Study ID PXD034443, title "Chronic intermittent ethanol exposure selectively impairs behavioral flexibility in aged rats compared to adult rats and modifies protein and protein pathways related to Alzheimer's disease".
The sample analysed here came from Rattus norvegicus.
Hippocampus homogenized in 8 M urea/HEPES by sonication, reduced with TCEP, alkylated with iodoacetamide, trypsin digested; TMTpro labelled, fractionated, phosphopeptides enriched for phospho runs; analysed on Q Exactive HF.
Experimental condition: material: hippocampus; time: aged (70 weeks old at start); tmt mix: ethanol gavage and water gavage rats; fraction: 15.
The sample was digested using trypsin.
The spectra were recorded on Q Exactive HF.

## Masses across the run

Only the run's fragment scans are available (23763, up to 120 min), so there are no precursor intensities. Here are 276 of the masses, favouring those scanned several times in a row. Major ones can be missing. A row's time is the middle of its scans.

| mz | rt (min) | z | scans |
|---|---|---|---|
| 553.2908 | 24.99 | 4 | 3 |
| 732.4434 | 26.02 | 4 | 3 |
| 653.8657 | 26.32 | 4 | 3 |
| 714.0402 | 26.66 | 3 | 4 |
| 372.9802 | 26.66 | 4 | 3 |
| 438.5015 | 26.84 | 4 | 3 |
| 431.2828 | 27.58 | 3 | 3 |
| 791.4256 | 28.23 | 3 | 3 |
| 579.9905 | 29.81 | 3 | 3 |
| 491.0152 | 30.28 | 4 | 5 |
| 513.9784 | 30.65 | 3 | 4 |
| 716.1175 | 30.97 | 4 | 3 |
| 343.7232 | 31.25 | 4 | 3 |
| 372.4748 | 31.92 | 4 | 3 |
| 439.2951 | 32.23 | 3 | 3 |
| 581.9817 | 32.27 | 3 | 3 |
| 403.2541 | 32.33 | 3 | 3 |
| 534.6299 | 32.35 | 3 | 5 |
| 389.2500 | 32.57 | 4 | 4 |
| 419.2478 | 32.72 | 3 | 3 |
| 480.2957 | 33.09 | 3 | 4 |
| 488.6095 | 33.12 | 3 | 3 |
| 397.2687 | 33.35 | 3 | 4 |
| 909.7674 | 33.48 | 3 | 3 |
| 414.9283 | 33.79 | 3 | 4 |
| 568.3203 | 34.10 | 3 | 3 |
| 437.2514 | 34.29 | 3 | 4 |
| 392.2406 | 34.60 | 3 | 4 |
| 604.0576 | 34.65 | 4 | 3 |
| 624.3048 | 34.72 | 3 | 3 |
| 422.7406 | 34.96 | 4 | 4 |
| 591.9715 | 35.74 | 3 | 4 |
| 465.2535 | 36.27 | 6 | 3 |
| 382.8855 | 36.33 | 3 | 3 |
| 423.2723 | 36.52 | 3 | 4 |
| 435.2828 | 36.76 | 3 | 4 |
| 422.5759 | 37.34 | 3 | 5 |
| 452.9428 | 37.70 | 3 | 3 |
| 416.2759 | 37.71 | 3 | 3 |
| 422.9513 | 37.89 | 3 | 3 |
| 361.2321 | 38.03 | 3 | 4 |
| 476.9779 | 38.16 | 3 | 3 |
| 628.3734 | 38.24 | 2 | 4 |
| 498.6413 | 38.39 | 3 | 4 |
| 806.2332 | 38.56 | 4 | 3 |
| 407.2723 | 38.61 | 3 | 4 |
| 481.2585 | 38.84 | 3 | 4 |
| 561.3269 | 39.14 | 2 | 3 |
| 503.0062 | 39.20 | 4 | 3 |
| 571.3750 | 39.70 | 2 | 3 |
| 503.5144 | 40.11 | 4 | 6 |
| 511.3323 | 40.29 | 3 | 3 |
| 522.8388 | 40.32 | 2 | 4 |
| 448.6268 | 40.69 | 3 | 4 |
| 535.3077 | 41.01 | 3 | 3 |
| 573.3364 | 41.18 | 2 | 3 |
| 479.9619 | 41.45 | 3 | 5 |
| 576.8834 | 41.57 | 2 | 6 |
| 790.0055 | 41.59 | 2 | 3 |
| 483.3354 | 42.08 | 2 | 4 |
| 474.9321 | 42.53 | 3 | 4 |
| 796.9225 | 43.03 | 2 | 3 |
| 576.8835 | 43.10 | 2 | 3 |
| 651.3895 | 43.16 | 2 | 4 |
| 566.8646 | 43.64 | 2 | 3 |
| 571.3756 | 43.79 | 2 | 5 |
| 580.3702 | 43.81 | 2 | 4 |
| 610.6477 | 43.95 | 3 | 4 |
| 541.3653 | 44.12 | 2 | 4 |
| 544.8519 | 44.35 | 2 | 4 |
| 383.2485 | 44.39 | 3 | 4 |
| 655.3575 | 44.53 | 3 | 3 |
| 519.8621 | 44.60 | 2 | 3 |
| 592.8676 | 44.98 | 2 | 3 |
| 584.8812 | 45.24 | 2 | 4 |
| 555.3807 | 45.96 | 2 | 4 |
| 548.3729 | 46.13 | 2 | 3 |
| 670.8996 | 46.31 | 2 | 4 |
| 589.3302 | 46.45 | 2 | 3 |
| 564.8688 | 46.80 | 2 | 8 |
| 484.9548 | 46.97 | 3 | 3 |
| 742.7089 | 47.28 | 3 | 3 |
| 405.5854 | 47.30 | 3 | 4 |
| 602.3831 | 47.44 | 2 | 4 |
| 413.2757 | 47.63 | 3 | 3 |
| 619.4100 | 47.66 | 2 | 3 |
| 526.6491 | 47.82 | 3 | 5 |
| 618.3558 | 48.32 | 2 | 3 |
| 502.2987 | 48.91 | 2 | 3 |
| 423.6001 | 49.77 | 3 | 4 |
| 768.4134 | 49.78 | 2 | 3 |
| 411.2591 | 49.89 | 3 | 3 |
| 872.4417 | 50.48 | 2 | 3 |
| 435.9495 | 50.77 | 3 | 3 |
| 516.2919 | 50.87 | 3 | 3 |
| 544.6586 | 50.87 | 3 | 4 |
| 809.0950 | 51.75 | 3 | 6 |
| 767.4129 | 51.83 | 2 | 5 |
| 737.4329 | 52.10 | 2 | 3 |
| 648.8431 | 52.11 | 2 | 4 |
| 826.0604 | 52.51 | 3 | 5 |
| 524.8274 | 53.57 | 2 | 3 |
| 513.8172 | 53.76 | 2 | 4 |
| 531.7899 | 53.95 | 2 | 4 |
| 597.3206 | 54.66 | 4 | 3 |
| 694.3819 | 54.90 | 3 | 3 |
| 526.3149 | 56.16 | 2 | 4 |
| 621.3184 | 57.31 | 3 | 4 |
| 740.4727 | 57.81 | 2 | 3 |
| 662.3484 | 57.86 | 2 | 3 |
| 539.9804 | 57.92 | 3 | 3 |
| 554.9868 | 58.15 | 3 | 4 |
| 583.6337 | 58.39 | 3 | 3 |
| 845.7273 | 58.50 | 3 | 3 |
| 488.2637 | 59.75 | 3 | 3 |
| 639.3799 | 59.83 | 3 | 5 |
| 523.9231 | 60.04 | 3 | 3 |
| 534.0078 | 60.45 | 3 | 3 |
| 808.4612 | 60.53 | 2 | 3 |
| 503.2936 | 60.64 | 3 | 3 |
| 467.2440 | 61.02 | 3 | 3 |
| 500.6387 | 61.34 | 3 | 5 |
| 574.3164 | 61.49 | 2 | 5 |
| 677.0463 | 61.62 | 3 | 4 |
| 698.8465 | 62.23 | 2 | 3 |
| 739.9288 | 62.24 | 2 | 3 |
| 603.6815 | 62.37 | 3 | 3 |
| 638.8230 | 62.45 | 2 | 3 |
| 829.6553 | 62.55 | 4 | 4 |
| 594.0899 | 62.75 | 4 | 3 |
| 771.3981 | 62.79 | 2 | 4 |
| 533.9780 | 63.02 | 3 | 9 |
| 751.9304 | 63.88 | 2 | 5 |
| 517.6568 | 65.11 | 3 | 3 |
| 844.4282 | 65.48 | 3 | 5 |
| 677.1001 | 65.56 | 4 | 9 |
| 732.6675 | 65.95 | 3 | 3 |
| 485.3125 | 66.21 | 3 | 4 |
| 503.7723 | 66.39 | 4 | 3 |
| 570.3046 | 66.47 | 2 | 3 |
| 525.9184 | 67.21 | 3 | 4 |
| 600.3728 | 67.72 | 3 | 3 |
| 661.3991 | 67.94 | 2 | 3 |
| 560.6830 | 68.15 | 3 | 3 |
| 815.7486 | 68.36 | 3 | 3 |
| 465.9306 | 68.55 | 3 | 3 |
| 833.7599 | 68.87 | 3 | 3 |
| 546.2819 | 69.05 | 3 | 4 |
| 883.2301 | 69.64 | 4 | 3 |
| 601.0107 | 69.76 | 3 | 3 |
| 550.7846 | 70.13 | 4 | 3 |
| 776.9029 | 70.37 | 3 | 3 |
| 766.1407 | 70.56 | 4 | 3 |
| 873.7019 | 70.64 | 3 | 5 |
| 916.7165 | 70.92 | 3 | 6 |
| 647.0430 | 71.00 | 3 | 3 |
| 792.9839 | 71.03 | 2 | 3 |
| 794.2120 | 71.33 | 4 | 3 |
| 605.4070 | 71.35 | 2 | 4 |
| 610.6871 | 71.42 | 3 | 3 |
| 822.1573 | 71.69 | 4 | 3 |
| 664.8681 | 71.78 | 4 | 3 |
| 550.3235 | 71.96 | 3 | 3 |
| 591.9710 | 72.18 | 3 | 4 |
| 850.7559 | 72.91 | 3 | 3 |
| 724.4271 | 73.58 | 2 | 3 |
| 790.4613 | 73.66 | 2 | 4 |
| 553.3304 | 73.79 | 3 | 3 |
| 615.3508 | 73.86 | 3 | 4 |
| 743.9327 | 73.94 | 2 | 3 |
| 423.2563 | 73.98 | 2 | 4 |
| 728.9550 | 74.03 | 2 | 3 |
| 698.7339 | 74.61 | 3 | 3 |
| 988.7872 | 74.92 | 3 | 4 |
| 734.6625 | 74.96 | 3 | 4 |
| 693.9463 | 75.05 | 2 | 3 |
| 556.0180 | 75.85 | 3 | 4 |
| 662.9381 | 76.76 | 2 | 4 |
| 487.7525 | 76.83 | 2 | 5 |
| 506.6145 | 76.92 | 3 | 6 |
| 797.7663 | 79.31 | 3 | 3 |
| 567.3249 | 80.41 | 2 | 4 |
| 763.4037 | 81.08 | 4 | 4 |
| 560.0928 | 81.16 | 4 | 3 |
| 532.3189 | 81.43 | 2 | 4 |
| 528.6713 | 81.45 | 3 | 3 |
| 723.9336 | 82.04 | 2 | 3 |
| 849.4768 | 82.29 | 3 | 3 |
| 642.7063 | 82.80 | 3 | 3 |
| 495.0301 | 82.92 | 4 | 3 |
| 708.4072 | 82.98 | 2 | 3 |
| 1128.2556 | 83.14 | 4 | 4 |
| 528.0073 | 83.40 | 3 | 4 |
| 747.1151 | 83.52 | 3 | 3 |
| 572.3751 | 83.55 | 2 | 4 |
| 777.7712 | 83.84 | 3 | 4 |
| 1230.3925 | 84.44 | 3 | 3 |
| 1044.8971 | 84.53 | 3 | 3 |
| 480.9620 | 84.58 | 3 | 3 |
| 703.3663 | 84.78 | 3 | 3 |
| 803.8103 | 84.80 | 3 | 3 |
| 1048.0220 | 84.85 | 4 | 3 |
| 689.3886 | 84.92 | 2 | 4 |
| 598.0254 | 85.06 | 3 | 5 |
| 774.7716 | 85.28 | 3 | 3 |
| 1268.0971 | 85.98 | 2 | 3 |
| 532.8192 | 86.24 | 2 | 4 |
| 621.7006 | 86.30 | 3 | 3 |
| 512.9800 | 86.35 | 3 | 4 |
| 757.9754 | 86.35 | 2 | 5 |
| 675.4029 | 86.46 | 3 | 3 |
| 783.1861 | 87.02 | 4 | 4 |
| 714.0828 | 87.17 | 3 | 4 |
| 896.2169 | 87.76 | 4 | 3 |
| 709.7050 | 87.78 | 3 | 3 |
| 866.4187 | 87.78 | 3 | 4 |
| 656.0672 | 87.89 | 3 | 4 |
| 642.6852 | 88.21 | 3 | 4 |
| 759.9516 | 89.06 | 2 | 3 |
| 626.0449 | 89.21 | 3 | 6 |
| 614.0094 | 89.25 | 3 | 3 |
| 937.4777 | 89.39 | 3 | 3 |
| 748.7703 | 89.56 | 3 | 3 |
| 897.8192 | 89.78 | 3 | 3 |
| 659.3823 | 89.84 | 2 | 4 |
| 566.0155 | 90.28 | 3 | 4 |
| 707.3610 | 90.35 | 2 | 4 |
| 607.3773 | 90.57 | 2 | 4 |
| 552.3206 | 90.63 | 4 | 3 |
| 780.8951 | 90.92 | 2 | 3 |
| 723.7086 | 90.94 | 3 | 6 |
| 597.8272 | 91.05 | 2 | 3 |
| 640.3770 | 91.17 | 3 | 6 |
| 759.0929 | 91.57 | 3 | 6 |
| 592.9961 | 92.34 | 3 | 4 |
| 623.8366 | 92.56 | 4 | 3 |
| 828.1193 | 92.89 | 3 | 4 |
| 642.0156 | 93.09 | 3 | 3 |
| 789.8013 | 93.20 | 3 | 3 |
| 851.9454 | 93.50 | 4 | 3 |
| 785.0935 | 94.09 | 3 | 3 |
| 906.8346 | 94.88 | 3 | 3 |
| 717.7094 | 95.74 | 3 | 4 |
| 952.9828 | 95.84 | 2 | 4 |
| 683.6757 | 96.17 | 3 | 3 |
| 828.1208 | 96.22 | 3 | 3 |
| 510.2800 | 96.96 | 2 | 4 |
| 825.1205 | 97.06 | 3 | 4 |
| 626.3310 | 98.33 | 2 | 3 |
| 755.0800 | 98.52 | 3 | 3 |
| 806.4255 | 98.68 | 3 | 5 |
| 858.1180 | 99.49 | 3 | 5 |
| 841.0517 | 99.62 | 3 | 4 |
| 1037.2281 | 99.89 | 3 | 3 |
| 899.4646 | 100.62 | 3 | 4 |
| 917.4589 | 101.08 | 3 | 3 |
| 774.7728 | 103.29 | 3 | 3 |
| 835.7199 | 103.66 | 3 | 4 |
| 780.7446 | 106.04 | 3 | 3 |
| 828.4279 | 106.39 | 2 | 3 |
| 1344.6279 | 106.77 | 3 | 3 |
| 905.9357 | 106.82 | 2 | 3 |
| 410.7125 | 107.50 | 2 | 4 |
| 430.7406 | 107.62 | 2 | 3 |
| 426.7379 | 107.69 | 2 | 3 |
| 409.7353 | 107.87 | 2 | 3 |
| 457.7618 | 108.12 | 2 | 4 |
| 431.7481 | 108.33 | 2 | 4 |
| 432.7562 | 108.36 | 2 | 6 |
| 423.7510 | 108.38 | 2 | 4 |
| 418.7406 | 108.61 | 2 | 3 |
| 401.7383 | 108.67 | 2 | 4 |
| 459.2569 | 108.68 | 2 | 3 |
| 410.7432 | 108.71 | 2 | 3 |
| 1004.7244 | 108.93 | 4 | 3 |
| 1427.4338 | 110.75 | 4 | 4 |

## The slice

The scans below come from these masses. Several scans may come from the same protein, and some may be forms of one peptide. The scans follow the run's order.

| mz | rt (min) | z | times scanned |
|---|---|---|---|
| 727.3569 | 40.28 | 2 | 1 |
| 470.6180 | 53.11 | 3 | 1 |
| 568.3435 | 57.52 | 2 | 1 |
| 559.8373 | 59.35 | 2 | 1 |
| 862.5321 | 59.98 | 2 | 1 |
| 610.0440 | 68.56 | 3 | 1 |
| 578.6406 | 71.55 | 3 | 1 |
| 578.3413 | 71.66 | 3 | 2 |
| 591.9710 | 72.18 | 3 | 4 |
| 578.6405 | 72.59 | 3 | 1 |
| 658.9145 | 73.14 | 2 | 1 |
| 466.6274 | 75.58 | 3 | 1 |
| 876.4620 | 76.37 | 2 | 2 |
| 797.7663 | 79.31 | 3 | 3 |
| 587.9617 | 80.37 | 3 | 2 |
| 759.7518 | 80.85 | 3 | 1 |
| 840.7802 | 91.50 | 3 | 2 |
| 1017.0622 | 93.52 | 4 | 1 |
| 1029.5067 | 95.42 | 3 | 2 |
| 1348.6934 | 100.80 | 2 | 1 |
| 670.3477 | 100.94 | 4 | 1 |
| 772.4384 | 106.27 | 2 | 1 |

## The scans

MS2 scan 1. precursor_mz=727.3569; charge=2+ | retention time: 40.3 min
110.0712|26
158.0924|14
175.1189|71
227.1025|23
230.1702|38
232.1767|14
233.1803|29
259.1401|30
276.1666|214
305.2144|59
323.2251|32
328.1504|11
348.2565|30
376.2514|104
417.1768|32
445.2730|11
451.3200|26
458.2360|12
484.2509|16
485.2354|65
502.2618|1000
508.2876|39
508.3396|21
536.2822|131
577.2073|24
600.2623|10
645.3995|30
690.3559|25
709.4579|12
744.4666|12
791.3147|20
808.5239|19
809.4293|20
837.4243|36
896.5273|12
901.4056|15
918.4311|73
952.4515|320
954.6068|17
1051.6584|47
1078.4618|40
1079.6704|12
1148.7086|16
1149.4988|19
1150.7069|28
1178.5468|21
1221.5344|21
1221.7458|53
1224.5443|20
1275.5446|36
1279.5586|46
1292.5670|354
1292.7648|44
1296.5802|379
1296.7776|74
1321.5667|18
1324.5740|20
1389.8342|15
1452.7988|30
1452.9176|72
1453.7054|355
Top hit: [TMTpro]-AC[Carbamidomethyl]PGFDPETR [high, 99%]
From: Type II inositol 1,4,5-trisphosphate 5-phosphatase (Inpp5b, D4A2N2)
Ions assigned: 175.1189 is y1; 276.1666 is y2; 502.2618 is y4; 918.4311 is y8; 1078.4618 is y9; 376.2514 is b1; 536.2822 is b2; 690.3559 is b4; 837.4243 is b5; 952.4515 is b6; 1178.5468 is b8; 158.0924 is y1-NH3; 259.1401 is y2-NH3; 484.2509 is y4-H2O; 485.2354 is y4-NH3; 600.2623 is y5-NH3; 901.4056 is y8-NH3; 348.2565 is a1; 508.2876 is a2; 809.4293 is a5; 1453.7054 is prec; 227.1025 is internal PE; 328.1504 is internal PET; 417.1768 is internal PGFD; 305.2144 is whole tag

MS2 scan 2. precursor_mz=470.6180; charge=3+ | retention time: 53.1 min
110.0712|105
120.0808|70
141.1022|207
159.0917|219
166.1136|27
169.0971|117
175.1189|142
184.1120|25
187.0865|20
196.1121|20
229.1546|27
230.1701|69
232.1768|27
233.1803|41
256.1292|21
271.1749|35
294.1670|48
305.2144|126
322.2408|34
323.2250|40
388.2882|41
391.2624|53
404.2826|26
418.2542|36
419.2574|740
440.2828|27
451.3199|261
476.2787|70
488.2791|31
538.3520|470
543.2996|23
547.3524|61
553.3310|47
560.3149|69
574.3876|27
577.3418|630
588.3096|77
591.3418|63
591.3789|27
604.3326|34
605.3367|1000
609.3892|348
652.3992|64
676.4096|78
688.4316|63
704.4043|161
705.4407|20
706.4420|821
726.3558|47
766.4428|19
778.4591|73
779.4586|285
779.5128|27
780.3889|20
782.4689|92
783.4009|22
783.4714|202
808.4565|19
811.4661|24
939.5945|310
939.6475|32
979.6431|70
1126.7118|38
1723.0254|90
Top hit: [TMTpro]-NWVPASK[TMTpro] [high, 99%]
From: Homer protein homolog 2 (Homer2, O88801)
Ions assigned: 451.3199 is y1; 538.3520 is y2; 609.3892 is y3; 706.4420 is y4; 419.2574 is b1; 605.3367 is b2; 704.4043 is b3; 591.3789 is y3-H2O; 688.4316 is y4-H2O; 588.3096 is b2-NH3; 391.2624 is a1; 577.3418 is a2; 676.4096 is a3; 141.1022 is internal PA-CO; 169.0971 is internal PA; 256.1292 is internal PAS; 159.0917 is immonium W; 305.2144 is whole tag

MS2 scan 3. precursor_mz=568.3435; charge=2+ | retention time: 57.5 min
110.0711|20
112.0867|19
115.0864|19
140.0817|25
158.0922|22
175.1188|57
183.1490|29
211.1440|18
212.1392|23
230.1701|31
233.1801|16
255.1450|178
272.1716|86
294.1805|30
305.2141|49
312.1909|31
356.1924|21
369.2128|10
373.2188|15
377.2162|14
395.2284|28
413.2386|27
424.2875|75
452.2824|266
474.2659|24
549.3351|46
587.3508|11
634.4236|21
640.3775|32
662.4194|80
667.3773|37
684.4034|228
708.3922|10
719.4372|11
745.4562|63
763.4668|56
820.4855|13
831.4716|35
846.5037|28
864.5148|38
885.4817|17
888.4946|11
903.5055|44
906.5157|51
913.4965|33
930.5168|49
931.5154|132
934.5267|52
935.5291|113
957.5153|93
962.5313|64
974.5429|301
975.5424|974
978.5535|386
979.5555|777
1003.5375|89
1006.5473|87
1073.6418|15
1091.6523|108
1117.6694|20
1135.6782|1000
Top hit: [TMTpro]-FPITTPR [fairly high, 90%]
Ions assigned: 175.1188 is y1; 272.1716 is y2; 373.2188 is y3; 474.2659 is y4; 587.3508 is y5; 294.1805 is y5++; 684.4034 is y6; 452.2824 is b1; 549.3351 is b2; 662.4194 is b3; 763.4668 is b4; 864.5148 is b5; 158.0922 is y1-NH3; 255.1450 is y2-NH3; 356.1924 is y3-NH3; 667.3773 is y6-NH3; 745.4562 is b4-H2O; 846.5037 is b5-H2O; 424.2875 is a1; 634.4236 is a3; 1135.6782 is prec; 312.1909 is internal PIT; 413.2386 is internal PITT; 112.0867 is immonium R-NH3; 305.2141 is whole tag

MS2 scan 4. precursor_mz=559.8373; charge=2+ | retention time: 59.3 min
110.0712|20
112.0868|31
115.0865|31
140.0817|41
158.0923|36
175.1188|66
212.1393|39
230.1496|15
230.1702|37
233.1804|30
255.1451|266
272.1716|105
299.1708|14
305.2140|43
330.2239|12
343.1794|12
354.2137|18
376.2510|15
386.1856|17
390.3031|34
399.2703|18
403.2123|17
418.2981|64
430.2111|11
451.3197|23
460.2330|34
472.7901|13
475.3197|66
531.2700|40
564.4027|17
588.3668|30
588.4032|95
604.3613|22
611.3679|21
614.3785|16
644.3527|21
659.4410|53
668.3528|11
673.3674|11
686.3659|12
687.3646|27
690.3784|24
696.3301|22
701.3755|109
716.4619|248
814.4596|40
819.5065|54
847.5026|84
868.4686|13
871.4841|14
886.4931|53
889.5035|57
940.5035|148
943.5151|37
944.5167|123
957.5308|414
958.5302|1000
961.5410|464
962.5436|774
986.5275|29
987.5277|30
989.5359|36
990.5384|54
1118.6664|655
Top hit: [TMTpro]-LGLAGMPR [high, 99%]
From: Cytochrome c oxidase subunit 1 (Mt-co1, P05503)
Ions assigned: 175.1188 is y1; 272.1716 is y2; 403.2123 is y3; 460.2330 is y4; 531.2700 is y5; 644.3527 is y6; 701.3755 is y7; 418.2981 is b1; 475.3197 is b2; 588.4032 is b3; 659.4410 is b4; 716.4619 is b5; 847.5026 is b6; 158.0923 is y1-NH3; 255.1451 is y2-NH3; 386.1856 is y3-NH3; 390.3031 is a1; 819.5065 is a6; 1118.6664 is prec; 299.1708 is internal GLAG; 112.0868 is immonium R-NH3; 305.2140 is whole tag

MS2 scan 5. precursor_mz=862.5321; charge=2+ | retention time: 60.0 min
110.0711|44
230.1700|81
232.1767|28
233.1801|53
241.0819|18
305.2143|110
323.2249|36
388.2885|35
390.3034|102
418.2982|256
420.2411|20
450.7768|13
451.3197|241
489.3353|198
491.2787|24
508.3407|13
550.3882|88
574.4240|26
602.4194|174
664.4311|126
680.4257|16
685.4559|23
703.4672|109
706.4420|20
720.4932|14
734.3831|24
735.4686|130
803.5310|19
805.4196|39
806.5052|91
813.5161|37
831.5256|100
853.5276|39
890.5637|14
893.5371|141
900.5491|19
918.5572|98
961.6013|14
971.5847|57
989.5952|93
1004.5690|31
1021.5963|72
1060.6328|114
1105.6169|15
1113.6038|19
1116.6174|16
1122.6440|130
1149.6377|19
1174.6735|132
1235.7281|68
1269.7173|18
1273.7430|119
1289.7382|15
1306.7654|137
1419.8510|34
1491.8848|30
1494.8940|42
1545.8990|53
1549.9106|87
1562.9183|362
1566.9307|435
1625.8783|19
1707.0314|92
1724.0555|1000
Top hit: [TMTpro]-IALTQSAANVK[TMTpro] [high, 99%]
From: Homer protein homolog 2 (Homer2, O88801)
Ions assigned: 451.3197 is y1; 550.3882 is y2; 664.4311 is y3; 735.4686 is y4; 806.5052 is y5; 893.5371 is y6; 1021.5963 is y7; 1122.6440 is y8; 1235.7281 is y9; 1306.7654 is y10; 418.2982 is b1; 489.3353 is b2; 602.4194 is b3; 703.4672 is b4; 831.5256 is b5; 918.5572 is b6; 989.5952 is b7; 1060.6328 is b8; 1174.6735 is b9; 1273.7430 is b10; 1004.5690 is y7-NH3; 1105.6169 is y8-NH3; 1289.7382 is y10-NH3; 685.4559 is b4-H2O; 813.5161 is b5-H2O; 900.5491 is b6-H2O; 971.5847 is b7-H2O; 390.3034 is a1; 574.4240 is a3; 803.5310 is a5; 890.5637 is a6; 961.6013 is a7; 853.5276 is prec-H2O++; 1724.0555 is prec; 305.2143 is whole tag

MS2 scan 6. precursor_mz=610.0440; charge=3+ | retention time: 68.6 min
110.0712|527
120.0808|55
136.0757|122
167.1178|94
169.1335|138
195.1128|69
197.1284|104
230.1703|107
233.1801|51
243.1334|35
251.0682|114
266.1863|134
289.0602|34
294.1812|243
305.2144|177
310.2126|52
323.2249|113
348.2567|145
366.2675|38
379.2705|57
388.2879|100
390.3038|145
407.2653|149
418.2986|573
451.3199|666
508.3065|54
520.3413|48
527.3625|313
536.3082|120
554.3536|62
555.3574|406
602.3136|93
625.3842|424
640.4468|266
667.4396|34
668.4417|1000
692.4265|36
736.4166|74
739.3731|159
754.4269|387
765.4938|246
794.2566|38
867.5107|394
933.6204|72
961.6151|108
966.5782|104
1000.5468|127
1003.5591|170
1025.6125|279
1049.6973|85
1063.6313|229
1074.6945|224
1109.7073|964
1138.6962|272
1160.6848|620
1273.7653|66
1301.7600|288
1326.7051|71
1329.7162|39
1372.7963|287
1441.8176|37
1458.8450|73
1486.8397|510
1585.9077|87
Top hit: [TMTpro]-LHLPPVLESSK[TMTpro] [high, 99%]
From: Family with sequence similarity 171, member A1 (Fam171a1, A0ABK0M7I5)
Ions assigned: 451.3199 is y1; 625.3842 is y3; 754.4269 is y4; 867.5107 is y5; 966.5782 is y6; 1063.6313 is y7; 1160.6848 is y8; 1273.7653 is y9; 418.2986 is b1; 555.3574 is b2; 668.4417 is b3; 765.4938 is b4; 961.6151 is b6; 1074.6945 is b7; 520.3413 is y2-H2O; 736.4166 is y4-H2O; 390.3038 is a1; 527.3625 is a2; 640.4468 is a3; 933.6204 is a6; 167.1178 is internal PP-CO; 169.1335 is internal PV-CO; 195.1128 is internal PP; 197.1284 is internal PV; 243.1334 is internal LE; 294.1812 is internal PPV; 310.2126 is internal PVL; 407.2653 is internal LPPV; 536.3082 is internal PPVLE; 110.0712 is immonium H; 305.2144 is whole tag

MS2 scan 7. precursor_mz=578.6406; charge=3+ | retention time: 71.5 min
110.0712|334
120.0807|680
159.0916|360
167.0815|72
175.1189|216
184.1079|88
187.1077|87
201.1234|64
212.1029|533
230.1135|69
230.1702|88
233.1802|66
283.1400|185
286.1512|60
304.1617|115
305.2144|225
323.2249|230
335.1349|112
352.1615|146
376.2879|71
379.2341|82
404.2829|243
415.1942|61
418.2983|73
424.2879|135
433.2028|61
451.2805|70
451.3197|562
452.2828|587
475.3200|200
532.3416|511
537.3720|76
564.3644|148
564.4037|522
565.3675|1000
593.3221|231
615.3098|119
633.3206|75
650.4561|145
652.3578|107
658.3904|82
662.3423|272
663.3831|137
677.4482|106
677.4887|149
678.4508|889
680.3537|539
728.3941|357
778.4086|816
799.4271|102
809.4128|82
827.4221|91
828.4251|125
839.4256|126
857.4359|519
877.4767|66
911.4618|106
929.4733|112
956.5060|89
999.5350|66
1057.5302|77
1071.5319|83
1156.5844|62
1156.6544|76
Top hit: [TMTpro]-VAGMDVELT[Dehydrated]VEER [medium, 75%] or [TMTpro]-VAGMDVELTVE[Dehydrated]ER [very low, 5%] or none of these [very low, 20%]
Positional isomers that this scan does not fully resolve.
From: 14-3-3 protein epsilon (Ywhae, P62260), if the peptide is right
Ions assigned (top candidate): 175.1189 is y1; 304.1617 is y2; 433.2028 is y3; 615.3098 is y5; 728.3941 is y6; 857.4359 is y7; 956.5060 is y8; 1071.5319 is y9; 404.2829 is b1; 475.3200 is b2; 532.3416 is b3; 663.3831 is b4; 778.4086 is b5; 877.4767 is b6; 286.1512 is y2-H2O; 415.1942 is y3-H2O; 839.4256 is y7-H2O; 376.2879 is a1; 305.2144 is whole tag

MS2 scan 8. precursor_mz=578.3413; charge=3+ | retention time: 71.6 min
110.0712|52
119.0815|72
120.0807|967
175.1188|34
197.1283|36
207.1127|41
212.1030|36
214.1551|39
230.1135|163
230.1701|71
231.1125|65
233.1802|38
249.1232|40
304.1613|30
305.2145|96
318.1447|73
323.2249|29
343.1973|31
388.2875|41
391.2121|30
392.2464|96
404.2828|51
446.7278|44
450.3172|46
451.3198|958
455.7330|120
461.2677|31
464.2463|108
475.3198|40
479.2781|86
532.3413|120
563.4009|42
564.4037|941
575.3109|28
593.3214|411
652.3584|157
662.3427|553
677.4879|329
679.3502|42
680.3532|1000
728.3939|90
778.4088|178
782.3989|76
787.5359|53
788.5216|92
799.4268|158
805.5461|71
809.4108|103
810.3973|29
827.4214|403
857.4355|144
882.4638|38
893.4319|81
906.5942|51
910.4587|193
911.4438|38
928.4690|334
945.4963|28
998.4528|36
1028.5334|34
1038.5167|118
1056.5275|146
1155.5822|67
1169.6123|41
Top hit: [TMTpro]-SSNSFTQLLK[TMTpro] [high, 99%]
From: CD81 antigen (Cd81, Q62745)
Ions assigned: 451.3198 is y1; 564.4037 is y2; 677.4879 is y3; 805.5461 is y4; 906.5942 is y5; 392.2464 is b1; 479.2781 is b2; 593.3214 is b3; 680.3532 is b4; 827.4214 is b5; 928.4690 is b6; 1056.5275 is b7; 1169.6123 is b8; 787.5359 is y4-H2O; 788.5216 is y4-NH3; 461.2677 is b2-H2O; 575.3109 is b3-H2O; 662.3427 is b4-H2O; 809.4108 is b5-H2O; 810.3973 is b5-NH3; 910.4587 is b6-H2O; 911.4438 is b6-NH3; 1038.5167 is b7-H2O; 652.3584 is a4; 799.4268 is a5; 1028.5334 is a7; 212.1030 is internal TQ-H2O; 230.1135 is internal TQ; 231.1125 is internal FT-H2O; 249.1232 is internal FT; 343.1973 is internal TQL; 120.0807 is immonium F; 305.2145 is whole tag

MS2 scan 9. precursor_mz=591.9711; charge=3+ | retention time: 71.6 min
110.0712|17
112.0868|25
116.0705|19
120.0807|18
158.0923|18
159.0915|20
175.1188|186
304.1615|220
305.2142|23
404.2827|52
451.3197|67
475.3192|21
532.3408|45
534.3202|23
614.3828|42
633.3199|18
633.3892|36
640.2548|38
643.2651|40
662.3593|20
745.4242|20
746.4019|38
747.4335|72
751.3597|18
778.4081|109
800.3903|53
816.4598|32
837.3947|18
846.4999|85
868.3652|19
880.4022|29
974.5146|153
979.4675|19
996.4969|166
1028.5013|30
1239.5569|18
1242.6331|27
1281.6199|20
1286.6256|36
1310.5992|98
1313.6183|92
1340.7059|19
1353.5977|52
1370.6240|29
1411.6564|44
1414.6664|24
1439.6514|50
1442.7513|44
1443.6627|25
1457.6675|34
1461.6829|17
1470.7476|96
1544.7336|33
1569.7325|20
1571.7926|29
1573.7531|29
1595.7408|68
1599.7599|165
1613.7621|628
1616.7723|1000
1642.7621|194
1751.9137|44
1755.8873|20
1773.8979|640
Top hit: [TMTpro]-VAGMDVELTVEER with a sodium ion in place of a proton (+21.982 Da) (unlocalised) [fairly high, 90%]
From: 14-3-3 protein epsilon (Ywhae, P62260)
Ions assigned: 175.1188 is y1; 304.1615 is y2; 633.3199 is y5; 746.4019 is y6; 996.4969 is y8; 1370.6240 is y12; 404.2827 is b1; 475.3192 is b2; 532.3408 is b3; 778.4081 is b5; 1028.5013 is b7; 1242.6331 is b9; 1470.7476 is b11; 158.0923 is y1-NH3; 880.4022 is y7-NH3; 979.4675 is y8-NH3; 1353.5977 is y12-NH3; 1442.7513 is a11; 1773.8979 is prec; 112.0868 is immonium R-NH3; 305.2142 is whole tag

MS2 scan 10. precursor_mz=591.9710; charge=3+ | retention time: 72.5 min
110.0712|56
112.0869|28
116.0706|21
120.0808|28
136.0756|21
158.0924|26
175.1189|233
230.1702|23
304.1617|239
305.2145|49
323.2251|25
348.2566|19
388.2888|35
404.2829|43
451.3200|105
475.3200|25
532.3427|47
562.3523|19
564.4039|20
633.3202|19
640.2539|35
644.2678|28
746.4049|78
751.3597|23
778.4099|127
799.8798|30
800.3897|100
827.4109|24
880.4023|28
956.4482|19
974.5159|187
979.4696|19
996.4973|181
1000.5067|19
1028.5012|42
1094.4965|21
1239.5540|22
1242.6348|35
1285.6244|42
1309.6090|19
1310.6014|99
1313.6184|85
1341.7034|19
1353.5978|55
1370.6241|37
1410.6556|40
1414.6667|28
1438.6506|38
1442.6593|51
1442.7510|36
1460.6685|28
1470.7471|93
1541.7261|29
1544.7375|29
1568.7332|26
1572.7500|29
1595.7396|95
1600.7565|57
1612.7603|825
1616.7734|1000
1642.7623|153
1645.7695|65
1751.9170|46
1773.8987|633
Same precursor as scan 9. Recurring here: that scan's b9, b11, y1, y2, y5, y6, y8 and y12.
Top hit: [TMTpro]-VAGMDVELTVEER + a sodium ion in place of a proton (+21.982 Da) (site open) [fairly high, 90%]
From: 14-3-3 protein epsilon (Ywhae, P62260)
Ions assigned: 175.1189 is y1; 304.1617 is y2; 633.3202 is y5; 746.4049 is y6; 996.4973 is y8; 1370.6241 is y12; 404.2829 is b1; 475.3200 is b2; 532.3427 is b3; 778.4099 is b5; 1028.5012 is b7; 1242.6348 is b9; 1341.7034 is b10; 1470.7471 is b11; 158.0924 is y1-NH3; 880.4023 is y7-NH3; 979.4696 is y8-NH3; 1094.4965 is y9-NH3; 1353.5978 is y12-NH3; 1000.5067 is a7; 1442.7510 is a11; 1773.8987 is prec; 112.0869 is immonium R-NH3; 305.2145 is whole tag

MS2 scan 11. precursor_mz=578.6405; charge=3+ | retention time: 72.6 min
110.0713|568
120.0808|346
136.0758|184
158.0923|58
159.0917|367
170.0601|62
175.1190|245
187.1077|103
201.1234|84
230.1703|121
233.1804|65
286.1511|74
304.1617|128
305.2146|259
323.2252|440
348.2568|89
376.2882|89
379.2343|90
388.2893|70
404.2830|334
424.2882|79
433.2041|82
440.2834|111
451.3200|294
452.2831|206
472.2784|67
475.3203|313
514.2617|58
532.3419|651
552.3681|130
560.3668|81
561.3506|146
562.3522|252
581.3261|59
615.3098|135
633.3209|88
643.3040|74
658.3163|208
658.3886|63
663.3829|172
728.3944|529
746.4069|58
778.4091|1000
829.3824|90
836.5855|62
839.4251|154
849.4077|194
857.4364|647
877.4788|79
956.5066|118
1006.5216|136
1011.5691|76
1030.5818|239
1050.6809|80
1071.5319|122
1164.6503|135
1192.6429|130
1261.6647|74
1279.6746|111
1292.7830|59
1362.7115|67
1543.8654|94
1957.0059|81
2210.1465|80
Relative to scan 10, the neutral mass is about 39.99 Da lighter. Shared peaks include scan 10's b1, b2, b3, b5, y1 and y2. Shifted by that mass: scan 10's y8 to 956.5066.
Top hit: [TMTpro]-VAGMDVELT[Dehydrated]VEER [low, 60%] or [TMTpro]-VAGMDVELTVE[Dehydrated]ER [very low, 10%] or none of these [very low, 30%]
Positional isomers that this scan does not fully resolve.
From: 14-3-3 protein epsilon (Ywhae, P62260), if the peptide is right
Ions assigned (top candidate): 175.1190 is y1; 304.1617 is y2; 433.2041 is y3; 615.3098 is y5; 728.3944 is y6; 857.4364 is y7; 956.5066 is y8; 1071.5319 is y9; 404.2830 is b1; 475.3203 is b2; 532.3419 is b3; 663.3829 is b4; 778.4091 is b5; 877.4788 is b6; 1006.5216 is b7; 158.0923 is y1-NH3; 286.1511 is y2-H2O; 514.2617 is y4-H2O; 839.4251 is y7-H2O; 376.2882 is a1; 305.2146 is whole tag

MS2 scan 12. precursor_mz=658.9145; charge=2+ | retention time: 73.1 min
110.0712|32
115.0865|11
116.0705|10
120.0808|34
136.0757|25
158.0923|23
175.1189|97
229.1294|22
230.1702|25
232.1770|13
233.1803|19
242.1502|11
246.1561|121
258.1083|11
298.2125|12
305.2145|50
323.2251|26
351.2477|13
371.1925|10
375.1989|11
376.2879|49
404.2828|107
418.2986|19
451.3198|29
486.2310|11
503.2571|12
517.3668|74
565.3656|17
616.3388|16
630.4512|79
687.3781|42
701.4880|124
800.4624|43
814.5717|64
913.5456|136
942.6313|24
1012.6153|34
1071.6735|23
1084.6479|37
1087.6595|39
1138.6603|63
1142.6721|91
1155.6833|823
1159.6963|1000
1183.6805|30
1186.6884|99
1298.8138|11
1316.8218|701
Top hit: [TMTpro]-VLLELAGAAR [medium, 80%] or none of these [very low, 20%]
From: Arrestin domain-containing protein 2 (Arrdc2, D3ZPW1), if the peptide is right
Ions assigned: 175.1189 is y1; 246.1561 is y2; 687.3781 is y7; 800.4624 is y8; 913.5456 is y9; 404.2828 is b1; 517.3668 is b2; 630.4512 is b3; 1071.6735 is b8; 158.0923 is y1-NH3; 229.1294 is y2-NH3; 376.2879 is a1; 1316.8218 is prec; 305.2145 is whole tag

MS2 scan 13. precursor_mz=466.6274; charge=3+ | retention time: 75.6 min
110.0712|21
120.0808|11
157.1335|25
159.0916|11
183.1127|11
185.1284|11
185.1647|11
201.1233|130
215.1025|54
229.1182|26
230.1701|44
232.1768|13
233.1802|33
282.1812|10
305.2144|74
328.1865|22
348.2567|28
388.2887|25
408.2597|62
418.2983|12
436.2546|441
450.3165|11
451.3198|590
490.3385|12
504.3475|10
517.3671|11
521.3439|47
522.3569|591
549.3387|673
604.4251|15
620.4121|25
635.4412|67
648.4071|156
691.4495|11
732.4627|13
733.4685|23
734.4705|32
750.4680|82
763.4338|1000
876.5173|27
Top hit: [TMTpro]-MDVLIAK[TMTpro] [low, 60%] or none of these [low, 40%]
From: Zyg-11 family member A, cell cycle regulator (Zyg11a, A0A8I6GLF0), if the peptide is right
Ions assigned: 451.3198 is y1; 522.3569 is y2; 635.4412 is y3; 436.2546 is b1; 763.4338 is b4; 876.5173 is b5; 504.3475 is y2-H2O; 408.2597 is a1; 157.1335 is internal IA-CO; 185.1284 is internal IA; 215.1025 is internal DV; 328.1865 is internal DVL; 305.2144 is whole tag

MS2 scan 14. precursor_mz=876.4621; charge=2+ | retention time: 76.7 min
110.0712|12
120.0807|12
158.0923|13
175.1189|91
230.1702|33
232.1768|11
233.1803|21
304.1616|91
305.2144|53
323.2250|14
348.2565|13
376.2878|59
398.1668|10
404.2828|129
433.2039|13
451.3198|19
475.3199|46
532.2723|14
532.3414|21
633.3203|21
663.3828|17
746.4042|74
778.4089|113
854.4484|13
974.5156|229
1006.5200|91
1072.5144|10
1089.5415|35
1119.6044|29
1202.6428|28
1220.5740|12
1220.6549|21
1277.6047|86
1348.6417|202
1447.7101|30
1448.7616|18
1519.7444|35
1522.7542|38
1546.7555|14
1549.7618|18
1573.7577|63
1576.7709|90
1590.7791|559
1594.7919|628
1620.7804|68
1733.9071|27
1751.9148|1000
Compared with scan 10, this peptide measures about 21.98 Da lighter. The peaks in common include that scan's b1, b2, b3, b5, y1, y2, y5 and y6. Moved by the same mass: scan 10's b7 to 1006.5200, b9 to 1220.6549, b11 to 1448.7616, y8 to 974.5156, y12 to 1348.6417.
Top hit: [TMTpro]-VAGMDVELTVEER [high, 99%]
From: 14-3-3 protein epsilon (Ywhae, P62260)
Ions assigned: 175.1189 is y1; 304.1616 is y2; 433.2039 is y3; 532.2723 is y4; 633.3203 is y5; 746.4042 is y6; 974.5156 is y8; 1089.5415 is y9; 1220.5740 is y10; 1277.6047 is y11; 1348.6417 is y12; 404.2828 is b1; 475.3199 is b2; 532.3414 is b3; 663.3828 is b4; 778.4089 is b5; 1006.5200 is b7; 1119.6044 is b8; 1220.6549 is b9; 1448.7616 is b11; 158.0923 is y1-NH3; 1072.5144 is y9-NH3; 1202.6428 is b9-H2O; 376.2878 is a1; 1751.9148 is prec; 305.2144 is whole tag

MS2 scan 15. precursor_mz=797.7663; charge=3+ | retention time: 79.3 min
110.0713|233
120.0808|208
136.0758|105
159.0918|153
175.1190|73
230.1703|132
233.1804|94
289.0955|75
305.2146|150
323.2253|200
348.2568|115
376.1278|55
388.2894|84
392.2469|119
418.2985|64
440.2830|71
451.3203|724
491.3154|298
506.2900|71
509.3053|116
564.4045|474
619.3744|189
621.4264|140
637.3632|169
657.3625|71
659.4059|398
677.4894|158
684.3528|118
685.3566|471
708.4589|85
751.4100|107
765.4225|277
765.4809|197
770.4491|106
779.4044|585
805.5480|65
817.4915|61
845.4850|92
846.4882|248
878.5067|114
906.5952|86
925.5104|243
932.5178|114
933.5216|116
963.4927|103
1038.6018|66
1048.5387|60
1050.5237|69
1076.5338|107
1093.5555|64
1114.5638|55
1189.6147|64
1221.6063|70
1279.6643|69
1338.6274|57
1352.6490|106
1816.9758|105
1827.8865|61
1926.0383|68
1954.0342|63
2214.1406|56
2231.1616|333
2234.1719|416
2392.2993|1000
Relative to scan 8, the neutral mass is about 658.28 Da heavier. Recurring here: that scan's y1, y2, y3, y4 and y5. Moved by the same mass: scan 8's b1 to 1050.5237 (b7 here), b4 to 1338.6274 (b10 here), b8 to 1827.8865 (b14 here).
Top hit: [TMTpro]-NSLC[Carbamidomethyl]PSSSNSFTQLLK[TMTpro] [high, 98%]
From: CD81 antigen (Cd81, Q62745)
Ions assigned: 451.3203 is y1; 564.4045 is y2; 677.4894 is y3; 805.5480 is y4; 906.5952 is y5; 506.2900 is b2; 619.3744 is b3; 779.4044 is b4; 963.4927 is b6; 1050.5237 is b7; 1338.6274 is b10; 1827.8865 is b14; 751.4100 is a4; 120.0808 is immonium F; 305.2146 is whole tag

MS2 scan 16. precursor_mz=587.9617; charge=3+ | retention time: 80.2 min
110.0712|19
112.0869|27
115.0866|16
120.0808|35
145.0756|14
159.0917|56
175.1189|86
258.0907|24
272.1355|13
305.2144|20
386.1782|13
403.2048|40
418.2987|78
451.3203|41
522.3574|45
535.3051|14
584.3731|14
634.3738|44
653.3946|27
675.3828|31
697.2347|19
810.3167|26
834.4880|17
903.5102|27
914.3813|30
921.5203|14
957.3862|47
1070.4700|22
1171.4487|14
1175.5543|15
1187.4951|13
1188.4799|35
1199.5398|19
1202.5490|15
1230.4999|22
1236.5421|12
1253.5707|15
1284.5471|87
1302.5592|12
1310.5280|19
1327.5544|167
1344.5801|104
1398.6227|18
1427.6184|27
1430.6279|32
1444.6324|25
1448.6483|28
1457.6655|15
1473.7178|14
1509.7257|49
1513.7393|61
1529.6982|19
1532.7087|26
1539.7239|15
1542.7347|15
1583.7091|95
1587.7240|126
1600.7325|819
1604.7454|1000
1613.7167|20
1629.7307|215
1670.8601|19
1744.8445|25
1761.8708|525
Top hit: [TMTpro]-LPC[Carbamidomethyl]IFIC[Carbamidomethyl]ENNR plus a sodium ion in place of a proton (+21.982 Da), site not determined [fairly high, 90%]
From: Pyruvate dehydrogenase E1 component subunit alpha, somatic form, mitochondrial (Pdha1, P26284)
Ions assigned: 175.1189 is y1; 403.2048 is y3; 1344.5801 is y10; 418.2987 is b1; 675.3828 is b3; 1473.7178 is b9; 272.1355 is y2-NH3; 386.1782 is y3-NH3; 697.2347 is y5-NH3; 810.3167 is y6-NH3; 957.3862 is y7-NH3; 1070.4700 is y8-NH3; 1230.4999 is y9-NH3; 1327.5544 is y10-NH3; 1761.8708 is prec; 112.0869 is immonium R-NH3; 120.0808 is immonium F; 305.2144 is whole tag

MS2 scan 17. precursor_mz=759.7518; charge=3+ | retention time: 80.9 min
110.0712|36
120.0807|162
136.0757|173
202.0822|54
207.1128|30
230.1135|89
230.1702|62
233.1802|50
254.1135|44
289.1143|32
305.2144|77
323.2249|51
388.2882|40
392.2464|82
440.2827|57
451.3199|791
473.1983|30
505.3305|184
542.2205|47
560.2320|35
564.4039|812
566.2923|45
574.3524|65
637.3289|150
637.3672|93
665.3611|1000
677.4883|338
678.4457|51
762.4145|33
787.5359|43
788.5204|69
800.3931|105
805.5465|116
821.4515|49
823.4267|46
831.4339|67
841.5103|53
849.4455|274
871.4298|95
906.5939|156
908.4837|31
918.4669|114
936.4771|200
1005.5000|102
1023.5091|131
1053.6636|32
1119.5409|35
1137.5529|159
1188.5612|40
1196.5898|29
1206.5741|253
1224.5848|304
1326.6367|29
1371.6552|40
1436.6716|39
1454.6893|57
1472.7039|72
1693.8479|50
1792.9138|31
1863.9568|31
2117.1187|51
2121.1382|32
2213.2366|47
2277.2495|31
Relative to scan 15, the neutral mass is about 114.04 Da lighter. Recurring here: that scan's y1, y2, y3, y4 and y5. Shifted by that mass: scan 15's b2 to 392.2464 (b1 here), b3 to 505.3305 (b2 here), b4 to 665.3611 (b3 here), b6 to 849.4455 (b5 here), b7 to 936.4771 (b6 here).
Top hit: [TMTpro]-SLC[Carbamidomethyl]PSSSNSFTQLLK[TMTpro] [high, 99%]
From: CD81 antigen (Cd81, Q62745)
Ions assigned: 451.3199 is y1; 564.4039 is y2; 677.4883 is y3; 805.5465 is y4; 906.5939 is y5; 1053.6636 is y6; 392.2464 is b1; 505.3305 is b2; 665.3611 is b3; 762.4145 is b4; 849.4455 is b5; 936.4771 is b6; 1023.5091 is b7; 1137.5529 is b8; 1224.5848 is b9; 1371.6552 is b10; 1472.7039 is b11; 787.5359 is y4-H2O; 788.5204 is y4-NH3; 831.4339 is b5-H2O; 918.4669 is b6-H2O; 1005.5000 is b7-H2O; 1119.5409 is b8-H2O; 1206.5741 is b9-H2O; 1454.6893 is b11-H2O; 637.3672 is a3; 821.4515 is a5; 908.4837 is a6; 1196.5898 is a9; 2277.2495 is prec; 202.0822 is internal SN; 230.1135 is internal TQ; 289.1143 is internal SSN; 473.1983 is internal PSSSN; 560.2320 is internal PSSSNS; 120.0807 is immonium F; 305.2144 is whole tag

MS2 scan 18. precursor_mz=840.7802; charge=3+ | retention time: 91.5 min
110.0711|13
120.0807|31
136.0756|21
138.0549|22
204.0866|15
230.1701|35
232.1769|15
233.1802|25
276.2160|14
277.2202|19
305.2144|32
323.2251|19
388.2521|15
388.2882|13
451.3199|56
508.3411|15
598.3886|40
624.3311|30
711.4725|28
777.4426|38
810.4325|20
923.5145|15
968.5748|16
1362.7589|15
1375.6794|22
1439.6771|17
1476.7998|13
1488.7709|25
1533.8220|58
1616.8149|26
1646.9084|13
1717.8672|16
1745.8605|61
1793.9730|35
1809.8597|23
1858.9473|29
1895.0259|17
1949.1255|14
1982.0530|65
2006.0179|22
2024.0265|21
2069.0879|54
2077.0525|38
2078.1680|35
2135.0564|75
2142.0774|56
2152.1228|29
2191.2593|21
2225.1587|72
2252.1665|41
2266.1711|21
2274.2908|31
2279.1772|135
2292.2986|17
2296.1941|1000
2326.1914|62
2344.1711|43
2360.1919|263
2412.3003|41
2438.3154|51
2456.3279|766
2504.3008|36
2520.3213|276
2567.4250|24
Top hit: unknown

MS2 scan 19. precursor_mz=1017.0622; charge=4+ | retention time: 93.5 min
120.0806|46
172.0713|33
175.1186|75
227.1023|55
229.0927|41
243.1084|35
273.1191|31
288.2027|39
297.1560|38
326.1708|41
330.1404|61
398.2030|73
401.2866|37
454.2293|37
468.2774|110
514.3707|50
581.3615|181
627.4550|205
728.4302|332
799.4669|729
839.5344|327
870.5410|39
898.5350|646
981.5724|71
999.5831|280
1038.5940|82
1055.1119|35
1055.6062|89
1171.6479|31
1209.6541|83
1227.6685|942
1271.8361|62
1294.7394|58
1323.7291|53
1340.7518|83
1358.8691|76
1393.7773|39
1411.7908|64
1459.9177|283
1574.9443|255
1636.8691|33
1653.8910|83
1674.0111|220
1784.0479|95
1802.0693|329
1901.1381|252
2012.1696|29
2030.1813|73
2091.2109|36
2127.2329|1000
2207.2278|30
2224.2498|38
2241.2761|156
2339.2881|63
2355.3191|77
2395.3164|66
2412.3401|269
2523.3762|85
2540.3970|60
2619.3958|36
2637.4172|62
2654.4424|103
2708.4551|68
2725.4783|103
Top hit: [TMTpro]-YLFAVTGNGLANQGNNPEVQVDTSK[TMTpro]PDILILR [high, 99%]
From: Glypican 4 (Gpc4, Q642B0)
Ions assigned: 175.1186 is y1; 288.2027 is y2; 401.2866 is y3; 514.3707 is y4; 627.4550 is y5; 839.5344 is y7; 1271.8361 is y8; 1358.8691 is y9; 1459.9177 is y10; 1574.9443 is y11; 1674.0111 is y12; 1802.0693 is y13; 1901.1381 is y14; 2030.1813 is y15; 2127.2329 is y16; 2241.2761 is y17; 2355.3191 is y18; 2412.3401 is y19; 2540.3970 is y20; 2654.4424 is y21; 2725.4783 is y22; 468.2774 is b1; 581.3615 is b2; 728.4302 is b3; 799.4669 is b4; 898.5350 is b5; 999.5831 is b6; 1227.6685 is b9; 1340.7518 is b10; 1411.7908 is b11; 1653.8910 is b13; 1784.0479 is y13-H2O; 2012.1696 is y15-H2O; 1055.1119 is y16-H2O++; 1055.6062 is y16-NH3++; 2224.2498 is y17-NH3; 2395.3164 is y19-NH3; 2523.3762 is y20-NH3; 2637.4172 is y21-NH3; 2708.4551 is y22-NH3; 981.5724 is b6-H2O; 1038.5940 is b7-H2O; 1209.6541 is b9-H2O; 1323.7291 is b10-NH3; 1393.7773 is b11-H2O; 1636.8691 is b13-NH3; 870.5410 is a5; 172.0713 is internal GN; 227.1023 is internal PE; 229.0927 is internal NN; 243.1084 is internal NQ; 273.1191 is internal TGN; 326.1708 is internal PEV; 330.1404 is internal TGNG; 454.2293 is internal PEVQ; 120.0806 is immonium F

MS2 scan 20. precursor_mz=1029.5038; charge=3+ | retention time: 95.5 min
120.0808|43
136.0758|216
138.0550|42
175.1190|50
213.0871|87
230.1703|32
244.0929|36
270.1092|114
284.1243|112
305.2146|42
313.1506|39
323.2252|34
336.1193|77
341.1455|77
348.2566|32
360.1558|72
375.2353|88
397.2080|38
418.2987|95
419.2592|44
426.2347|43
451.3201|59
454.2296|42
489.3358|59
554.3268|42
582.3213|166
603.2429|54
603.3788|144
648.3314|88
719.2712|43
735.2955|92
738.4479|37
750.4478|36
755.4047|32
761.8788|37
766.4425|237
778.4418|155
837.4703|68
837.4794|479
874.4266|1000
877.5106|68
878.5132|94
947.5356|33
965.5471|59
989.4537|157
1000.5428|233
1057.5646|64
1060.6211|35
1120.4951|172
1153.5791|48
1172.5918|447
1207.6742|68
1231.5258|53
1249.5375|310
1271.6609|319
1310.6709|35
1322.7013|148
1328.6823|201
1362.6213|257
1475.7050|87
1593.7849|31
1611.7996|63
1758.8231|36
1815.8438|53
Top hit: [TMTpro]-IANYAYGDVGPDALIEMDPEASDLSR [high, 99%]
From: Cartilage acidic protein 1 (Crtac1, A0A096MJG4)
Ions assigned: 175.1190 is y1; 375.2353 is y3; 648.3314 is y6; 874.4266 is y8; 989.4537 is y9; 1120.4951 is y10; 1249.5375 is y11; 1362.6213 is y12; 1475.7050 is y13; 1758.8231 is y16; 1815.8438 is y17; 418.2987 is b1; 489.3358 is b2; 603.3788 is b3; 766.4425 is b4; 837.4794 is b5; 1000.5428 is b6; 1057.5646 is b7; 1172.5918 is b8; 1271.6609 is b9; 1328.6823 is b10; 1611.7996 is b13; 1231.5258 is y11-H2O; 1310.6709 is b10-H2O; 1593.7849 is b13-H2O; 738.4479 is a4; 213.0871 is internal PD; 270.1092 is internal GPD; 284.1243 is internal PDA; 336.1193 is internal YGD; 341.1455 is internal GPDA; 397.2080 is internal PDAL; 136.0758 is immonium Y; 305.2146 is whole tag

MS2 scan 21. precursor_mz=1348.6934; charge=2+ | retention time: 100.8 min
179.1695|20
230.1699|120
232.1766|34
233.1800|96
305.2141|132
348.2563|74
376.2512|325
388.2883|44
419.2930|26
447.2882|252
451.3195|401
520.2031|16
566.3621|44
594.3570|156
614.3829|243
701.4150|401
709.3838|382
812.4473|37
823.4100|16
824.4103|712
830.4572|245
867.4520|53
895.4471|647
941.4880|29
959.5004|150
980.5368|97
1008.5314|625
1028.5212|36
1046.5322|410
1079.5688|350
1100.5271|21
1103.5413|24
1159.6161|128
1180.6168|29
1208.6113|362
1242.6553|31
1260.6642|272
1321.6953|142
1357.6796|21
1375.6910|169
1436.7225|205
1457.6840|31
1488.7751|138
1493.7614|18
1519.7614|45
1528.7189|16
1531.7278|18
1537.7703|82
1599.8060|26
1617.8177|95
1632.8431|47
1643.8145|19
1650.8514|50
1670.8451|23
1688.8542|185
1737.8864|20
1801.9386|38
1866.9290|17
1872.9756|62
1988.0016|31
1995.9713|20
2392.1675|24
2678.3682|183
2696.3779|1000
Top hit: [TMTpro]-AAFDDAIAELDTLSEESYK[TMTpro] [high, 99%]
From: 14-3-3 protein epsilon (Ywhae, P62260)
Ions assigned: 451.3195 is y1; 614.3829 is y2; 701.4150 is y3; 830.4572 is y4; 959.5004 is y5; 1046.5322 is y6; 1159.6161 is y7; 1260.6642 is y8; 1375.6910 is y9; 1488.7751 is y10; 1617.8177 is y11; 1688.8542 is y12; 1801.9386 is y13; 1872.9756 is y14; 1988.0016 is y15; 376.2512 is b1; 447.2882 is b2; 594.3570 is b3; 709.3838 is b4; 824.4103 is b5; 895.4471 is b6; 1008.5314 is b7; 1079.5688 is b8; 1208.6113 is b9; 1321.6953 is b10; 1436.7225 is b11; 1537.7703 is b12; 1650.8514 is b13; 1737.8864 is b14; 1866.9290 is b15; 1995.9713 is b16; 812.4473 is y4-H2O; 941.4880 is y5-H2O; 1028.5212 is y6-H2O; 1242.6553 is y8-H2O; 1357.6796 is y9-H2O; 1599.8060 is y11-H2O; 1670.8451 is y12-H2O; 1519.7614 is b12-H2O; 1632.8431 is b13-H2O; 348.2563 is a1; 419.2930 is a2; 566.3621 is a3; 867.4520 is a6; 980.5368 is a7; 1180.6168 is a9; 2696.3779 is prec; 305.2141 is whole tag

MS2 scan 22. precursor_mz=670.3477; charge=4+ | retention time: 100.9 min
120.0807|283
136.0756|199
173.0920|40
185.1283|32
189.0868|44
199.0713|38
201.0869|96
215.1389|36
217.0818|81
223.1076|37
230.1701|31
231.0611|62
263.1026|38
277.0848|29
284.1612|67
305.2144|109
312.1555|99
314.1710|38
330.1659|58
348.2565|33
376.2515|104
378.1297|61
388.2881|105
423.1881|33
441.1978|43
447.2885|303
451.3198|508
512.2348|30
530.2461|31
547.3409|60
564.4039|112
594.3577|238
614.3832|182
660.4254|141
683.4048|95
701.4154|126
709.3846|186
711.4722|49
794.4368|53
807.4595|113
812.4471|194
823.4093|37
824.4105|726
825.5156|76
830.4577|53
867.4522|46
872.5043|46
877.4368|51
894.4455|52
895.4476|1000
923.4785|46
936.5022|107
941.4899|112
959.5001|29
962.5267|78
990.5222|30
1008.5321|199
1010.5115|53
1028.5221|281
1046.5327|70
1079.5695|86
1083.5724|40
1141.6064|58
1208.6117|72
Top hit: [TMTpro]-AAFDDAIAELDTLSEE[Dehydrated]SYK[TMTpro] [very low, 30%] or [TMTpro]-AAFDDAIAELDTLS[Dehydrated]EESYK[TMTpro] [very low, 25%] or [TMTpro]-AAFDDAIAELDTLSE[Dehydrated]ESYK[TMTpro] [very low, 20%] or [TMTpro]-AAFDDAIAELDTLSEES[Dehydrated]YK[TMTpro] [very low, 10%] or none of these [very low, 15%]
Positional isomers that this scan does not fully resolve.
From: 14-3-3 protein epsilon (Ywhae, P62260)
Ions assigned (top candidate): 451.3198 is y1; 614.3832 is y2; 701.4154 is y3; 812.4471 is y4; 941.4899 is y5; 1028.5221 is y6; 1141.6064 is y7; 376.2515 is b1; 447.2885 is b2; 594.3577 is b3; 709.3846 is b4; 824.4105 is b5; 895.4476 is b6; 1008.5321 is b7; 1079.5695 is b8; 1208.6117 is b9; 683.4048 is y3-H2O; 794.4368 is y4-H2O; 923.4785 is y5-H2O; 1010.5115 is y6-H2O; 877.4368 is b6-H2O; 990.5222 is b7-H2O; 348.2565 is a1; 867.4522 is a6; 173.0920 is internal AE-CO; 185.1283 is internal AI; 189.0868 is internal DT-CO; 199.0713 is internal E[Dehydrated]S; 201.0869 is internal AE; 215.1389 is internal TL; 217.0818 is internal DT; 231.0611 is internal DD; 263.1026 is internal FD; 312.1555 is internal LDT-H2O; 314.1710 is internal IAE; 330.1659 is internal LDT; 378.1297 is internal FDD; 441.1978 is internal LSEE[Dehydrated]; 120.0807 is immonium F; 136.0756 is immonium Y; 305.2144 is whole tag

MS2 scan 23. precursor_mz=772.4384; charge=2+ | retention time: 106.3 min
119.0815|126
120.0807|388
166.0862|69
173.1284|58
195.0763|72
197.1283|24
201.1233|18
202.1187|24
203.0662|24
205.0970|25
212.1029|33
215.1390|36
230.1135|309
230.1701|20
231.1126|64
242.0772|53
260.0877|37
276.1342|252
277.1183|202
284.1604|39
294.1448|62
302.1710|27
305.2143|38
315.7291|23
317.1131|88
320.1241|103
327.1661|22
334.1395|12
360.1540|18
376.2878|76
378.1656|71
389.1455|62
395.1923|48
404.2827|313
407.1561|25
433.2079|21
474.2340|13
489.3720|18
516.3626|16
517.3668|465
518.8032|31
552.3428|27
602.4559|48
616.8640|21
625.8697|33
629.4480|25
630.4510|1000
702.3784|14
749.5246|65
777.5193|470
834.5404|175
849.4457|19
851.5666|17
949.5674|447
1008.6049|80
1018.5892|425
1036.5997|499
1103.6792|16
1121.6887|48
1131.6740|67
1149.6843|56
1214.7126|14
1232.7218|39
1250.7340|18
Top hit: [TMTpro]-VLLFGDSITQF [high, 99%]
From: Isoamyl acetate-hydrolyzing esterase 1 homolog (Iah1, Q711G3)
Ions assigned: 166.0862 is y1; 294.1448 is y2; 395.1923 is y3; 404.2827 is b1; 517.3668 is b2; 630.4510 is b3; 777.5193 is b4; 834.5404 is b5; 949.5674 is b6; 1036.5997 is b7; 1149.6843 is b8; 1250.7340 is b9; 276.1342 is y2-H2O; 277.1183 is y2-NH3; 378.1656 is y3-NH3; 1018.5892 is b7-H2O; 1131.6740 is b8-H2O; 1232.7218 is b9-H2O; 376.2878 is a1; 489.3720 is a2; 602.4559 is a3; 749.5246 is a4; 1008.6049 is a7; 1121.6887 is a8; 173.1284 is internal SI-CO; 197.1283 is internal IT-H2O; 201.1233 is internal SI; 202.1187 is internal TQ-CO; 203.0662 is internal DS; 205.0970 is internal FG; 212.1029 is internal TQ-H2O; 215.1390 is internal IT; 230.1135 is internal TQ; 242.0772 is internal GDS-H2O; 260.0877 is internal GDS; 284.1604 is internal SIT-H2O; 302.1710 is internal SIT; 320.1241 is internal FGD; 407.1561 is internal FGDS; 433.2079 is internal LFGD; 120.0807 is immonium F; 305.2143 is whole tag

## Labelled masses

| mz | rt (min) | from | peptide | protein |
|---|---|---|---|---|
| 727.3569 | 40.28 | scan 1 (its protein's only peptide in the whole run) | [TMTpro]-AC[Carbamidomethyl]PGFDPETR | Inpp5b (rests on one peptide) |
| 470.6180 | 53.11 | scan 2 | [TMTpro]-NWVPASK[TMTpro] | Homer2 |
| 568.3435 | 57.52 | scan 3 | [TMTpro]-FPITTPR | - |
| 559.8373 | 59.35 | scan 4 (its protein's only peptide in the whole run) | [TMTpro]-LGLAGMPR | Mt-co1 (rests on one peptide) |
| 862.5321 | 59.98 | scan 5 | [TMTpro]-IALTQSAANVK[TMTpro] | Homer2 |
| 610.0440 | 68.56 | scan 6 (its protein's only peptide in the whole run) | [TMTpro]-LHLPPVLESSK[TMTpro] | Fam171a1 (rests on one peptide) |
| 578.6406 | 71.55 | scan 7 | [TMTpro]-VAGMDVELT[Dehydrated]VEER (uncertain) | Ywhae, if the peptide is right |
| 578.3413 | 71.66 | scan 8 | [TMTpro]-SSNSFTQLLK[TMTpro] | Cd81 |
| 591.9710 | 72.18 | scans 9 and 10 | [TMTpro]-VAGMDVELTVEER + a sodium ion in place of a proton (+21.982 Da) (site open) | Ywhae |
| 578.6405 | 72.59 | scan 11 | [TMTpro]-VAGMDVELT[Dehydrated]VEER (uncertain) | Ywhae, if the peptide is right |
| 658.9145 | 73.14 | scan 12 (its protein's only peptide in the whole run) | [TMTpro]-VLLELAGAAR (uncertain) | Arrdc2, if the peptide is right (rests on one peptide) |
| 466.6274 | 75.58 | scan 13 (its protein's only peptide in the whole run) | [TMTpro]-MDVLIAK[TMTpro] (uncertain) | Zyg11a, if the peptide is right (rests on one peptide) |
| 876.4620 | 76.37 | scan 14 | [TMTpro]-VAGMDVELTVEER | Ywhae |
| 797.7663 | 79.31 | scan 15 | [TMTpro]-NSLC[Carbamidomethyl]PSSSNSFTQLLK[TMTpro] | Cd81 |
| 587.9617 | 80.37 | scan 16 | [TMTpro]-LPC[Carbamidomethyl]IFIC[Carbamidomethyl]ENNR plus a sodium ion in place of a proton (+21.982 Da), site not determined | Pdha1 |
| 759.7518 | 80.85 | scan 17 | [TMTpro]-SLC[Carbamidomethyl]PSSSNSFTQLLK[TMTpro] | Cd81 |
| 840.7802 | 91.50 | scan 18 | unknown | - |
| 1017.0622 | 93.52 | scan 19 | [TMTpro]-YLFAVTGNGLANQGNNPEVQVDTSK[TMTpro]PDILILR | Gpc4 |
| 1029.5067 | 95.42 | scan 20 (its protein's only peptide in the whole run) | [TMTpro]-IANYAYGDVGPDALIEMDPEASDLSR | Crtac1 (rests on one peptide) |
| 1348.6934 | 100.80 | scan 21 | [TMTpro]-AAFDDAIAELDTLSEESYK[TMTpro] | Ywhae |
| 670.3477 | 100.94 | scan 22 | [TMTpro]-AAFDDAIAELDTLSEE[Dehydrated]SYK[TMTpro] (site uncertain) | Ywhae |
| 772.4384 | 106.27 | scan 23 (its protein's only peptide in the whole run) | [TMTpro]-VLLFGDSITQF | Iah1 (rests on one peptide) |

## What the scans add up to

- Scans 2 and 5: 2 peptides of Homer protein homolog 2 (Homer2, O88801). These scans cover residues 23-29 and 171-181 of its 354 residues.
- Scans 8, 15 and 17: 3 peptides of CD81 antigen (Cd81, Q62745). These scans cover residues 172-187 of its 236 residues.
- Scans 9, 10, 14, 21 and 22: 2 peptides of 14-3-3 protein epsilon (Ywhae, P62260). These scans cover residues 30-42 and 197-215 of its 255 residues. Scans 7 and 11 may belong here too.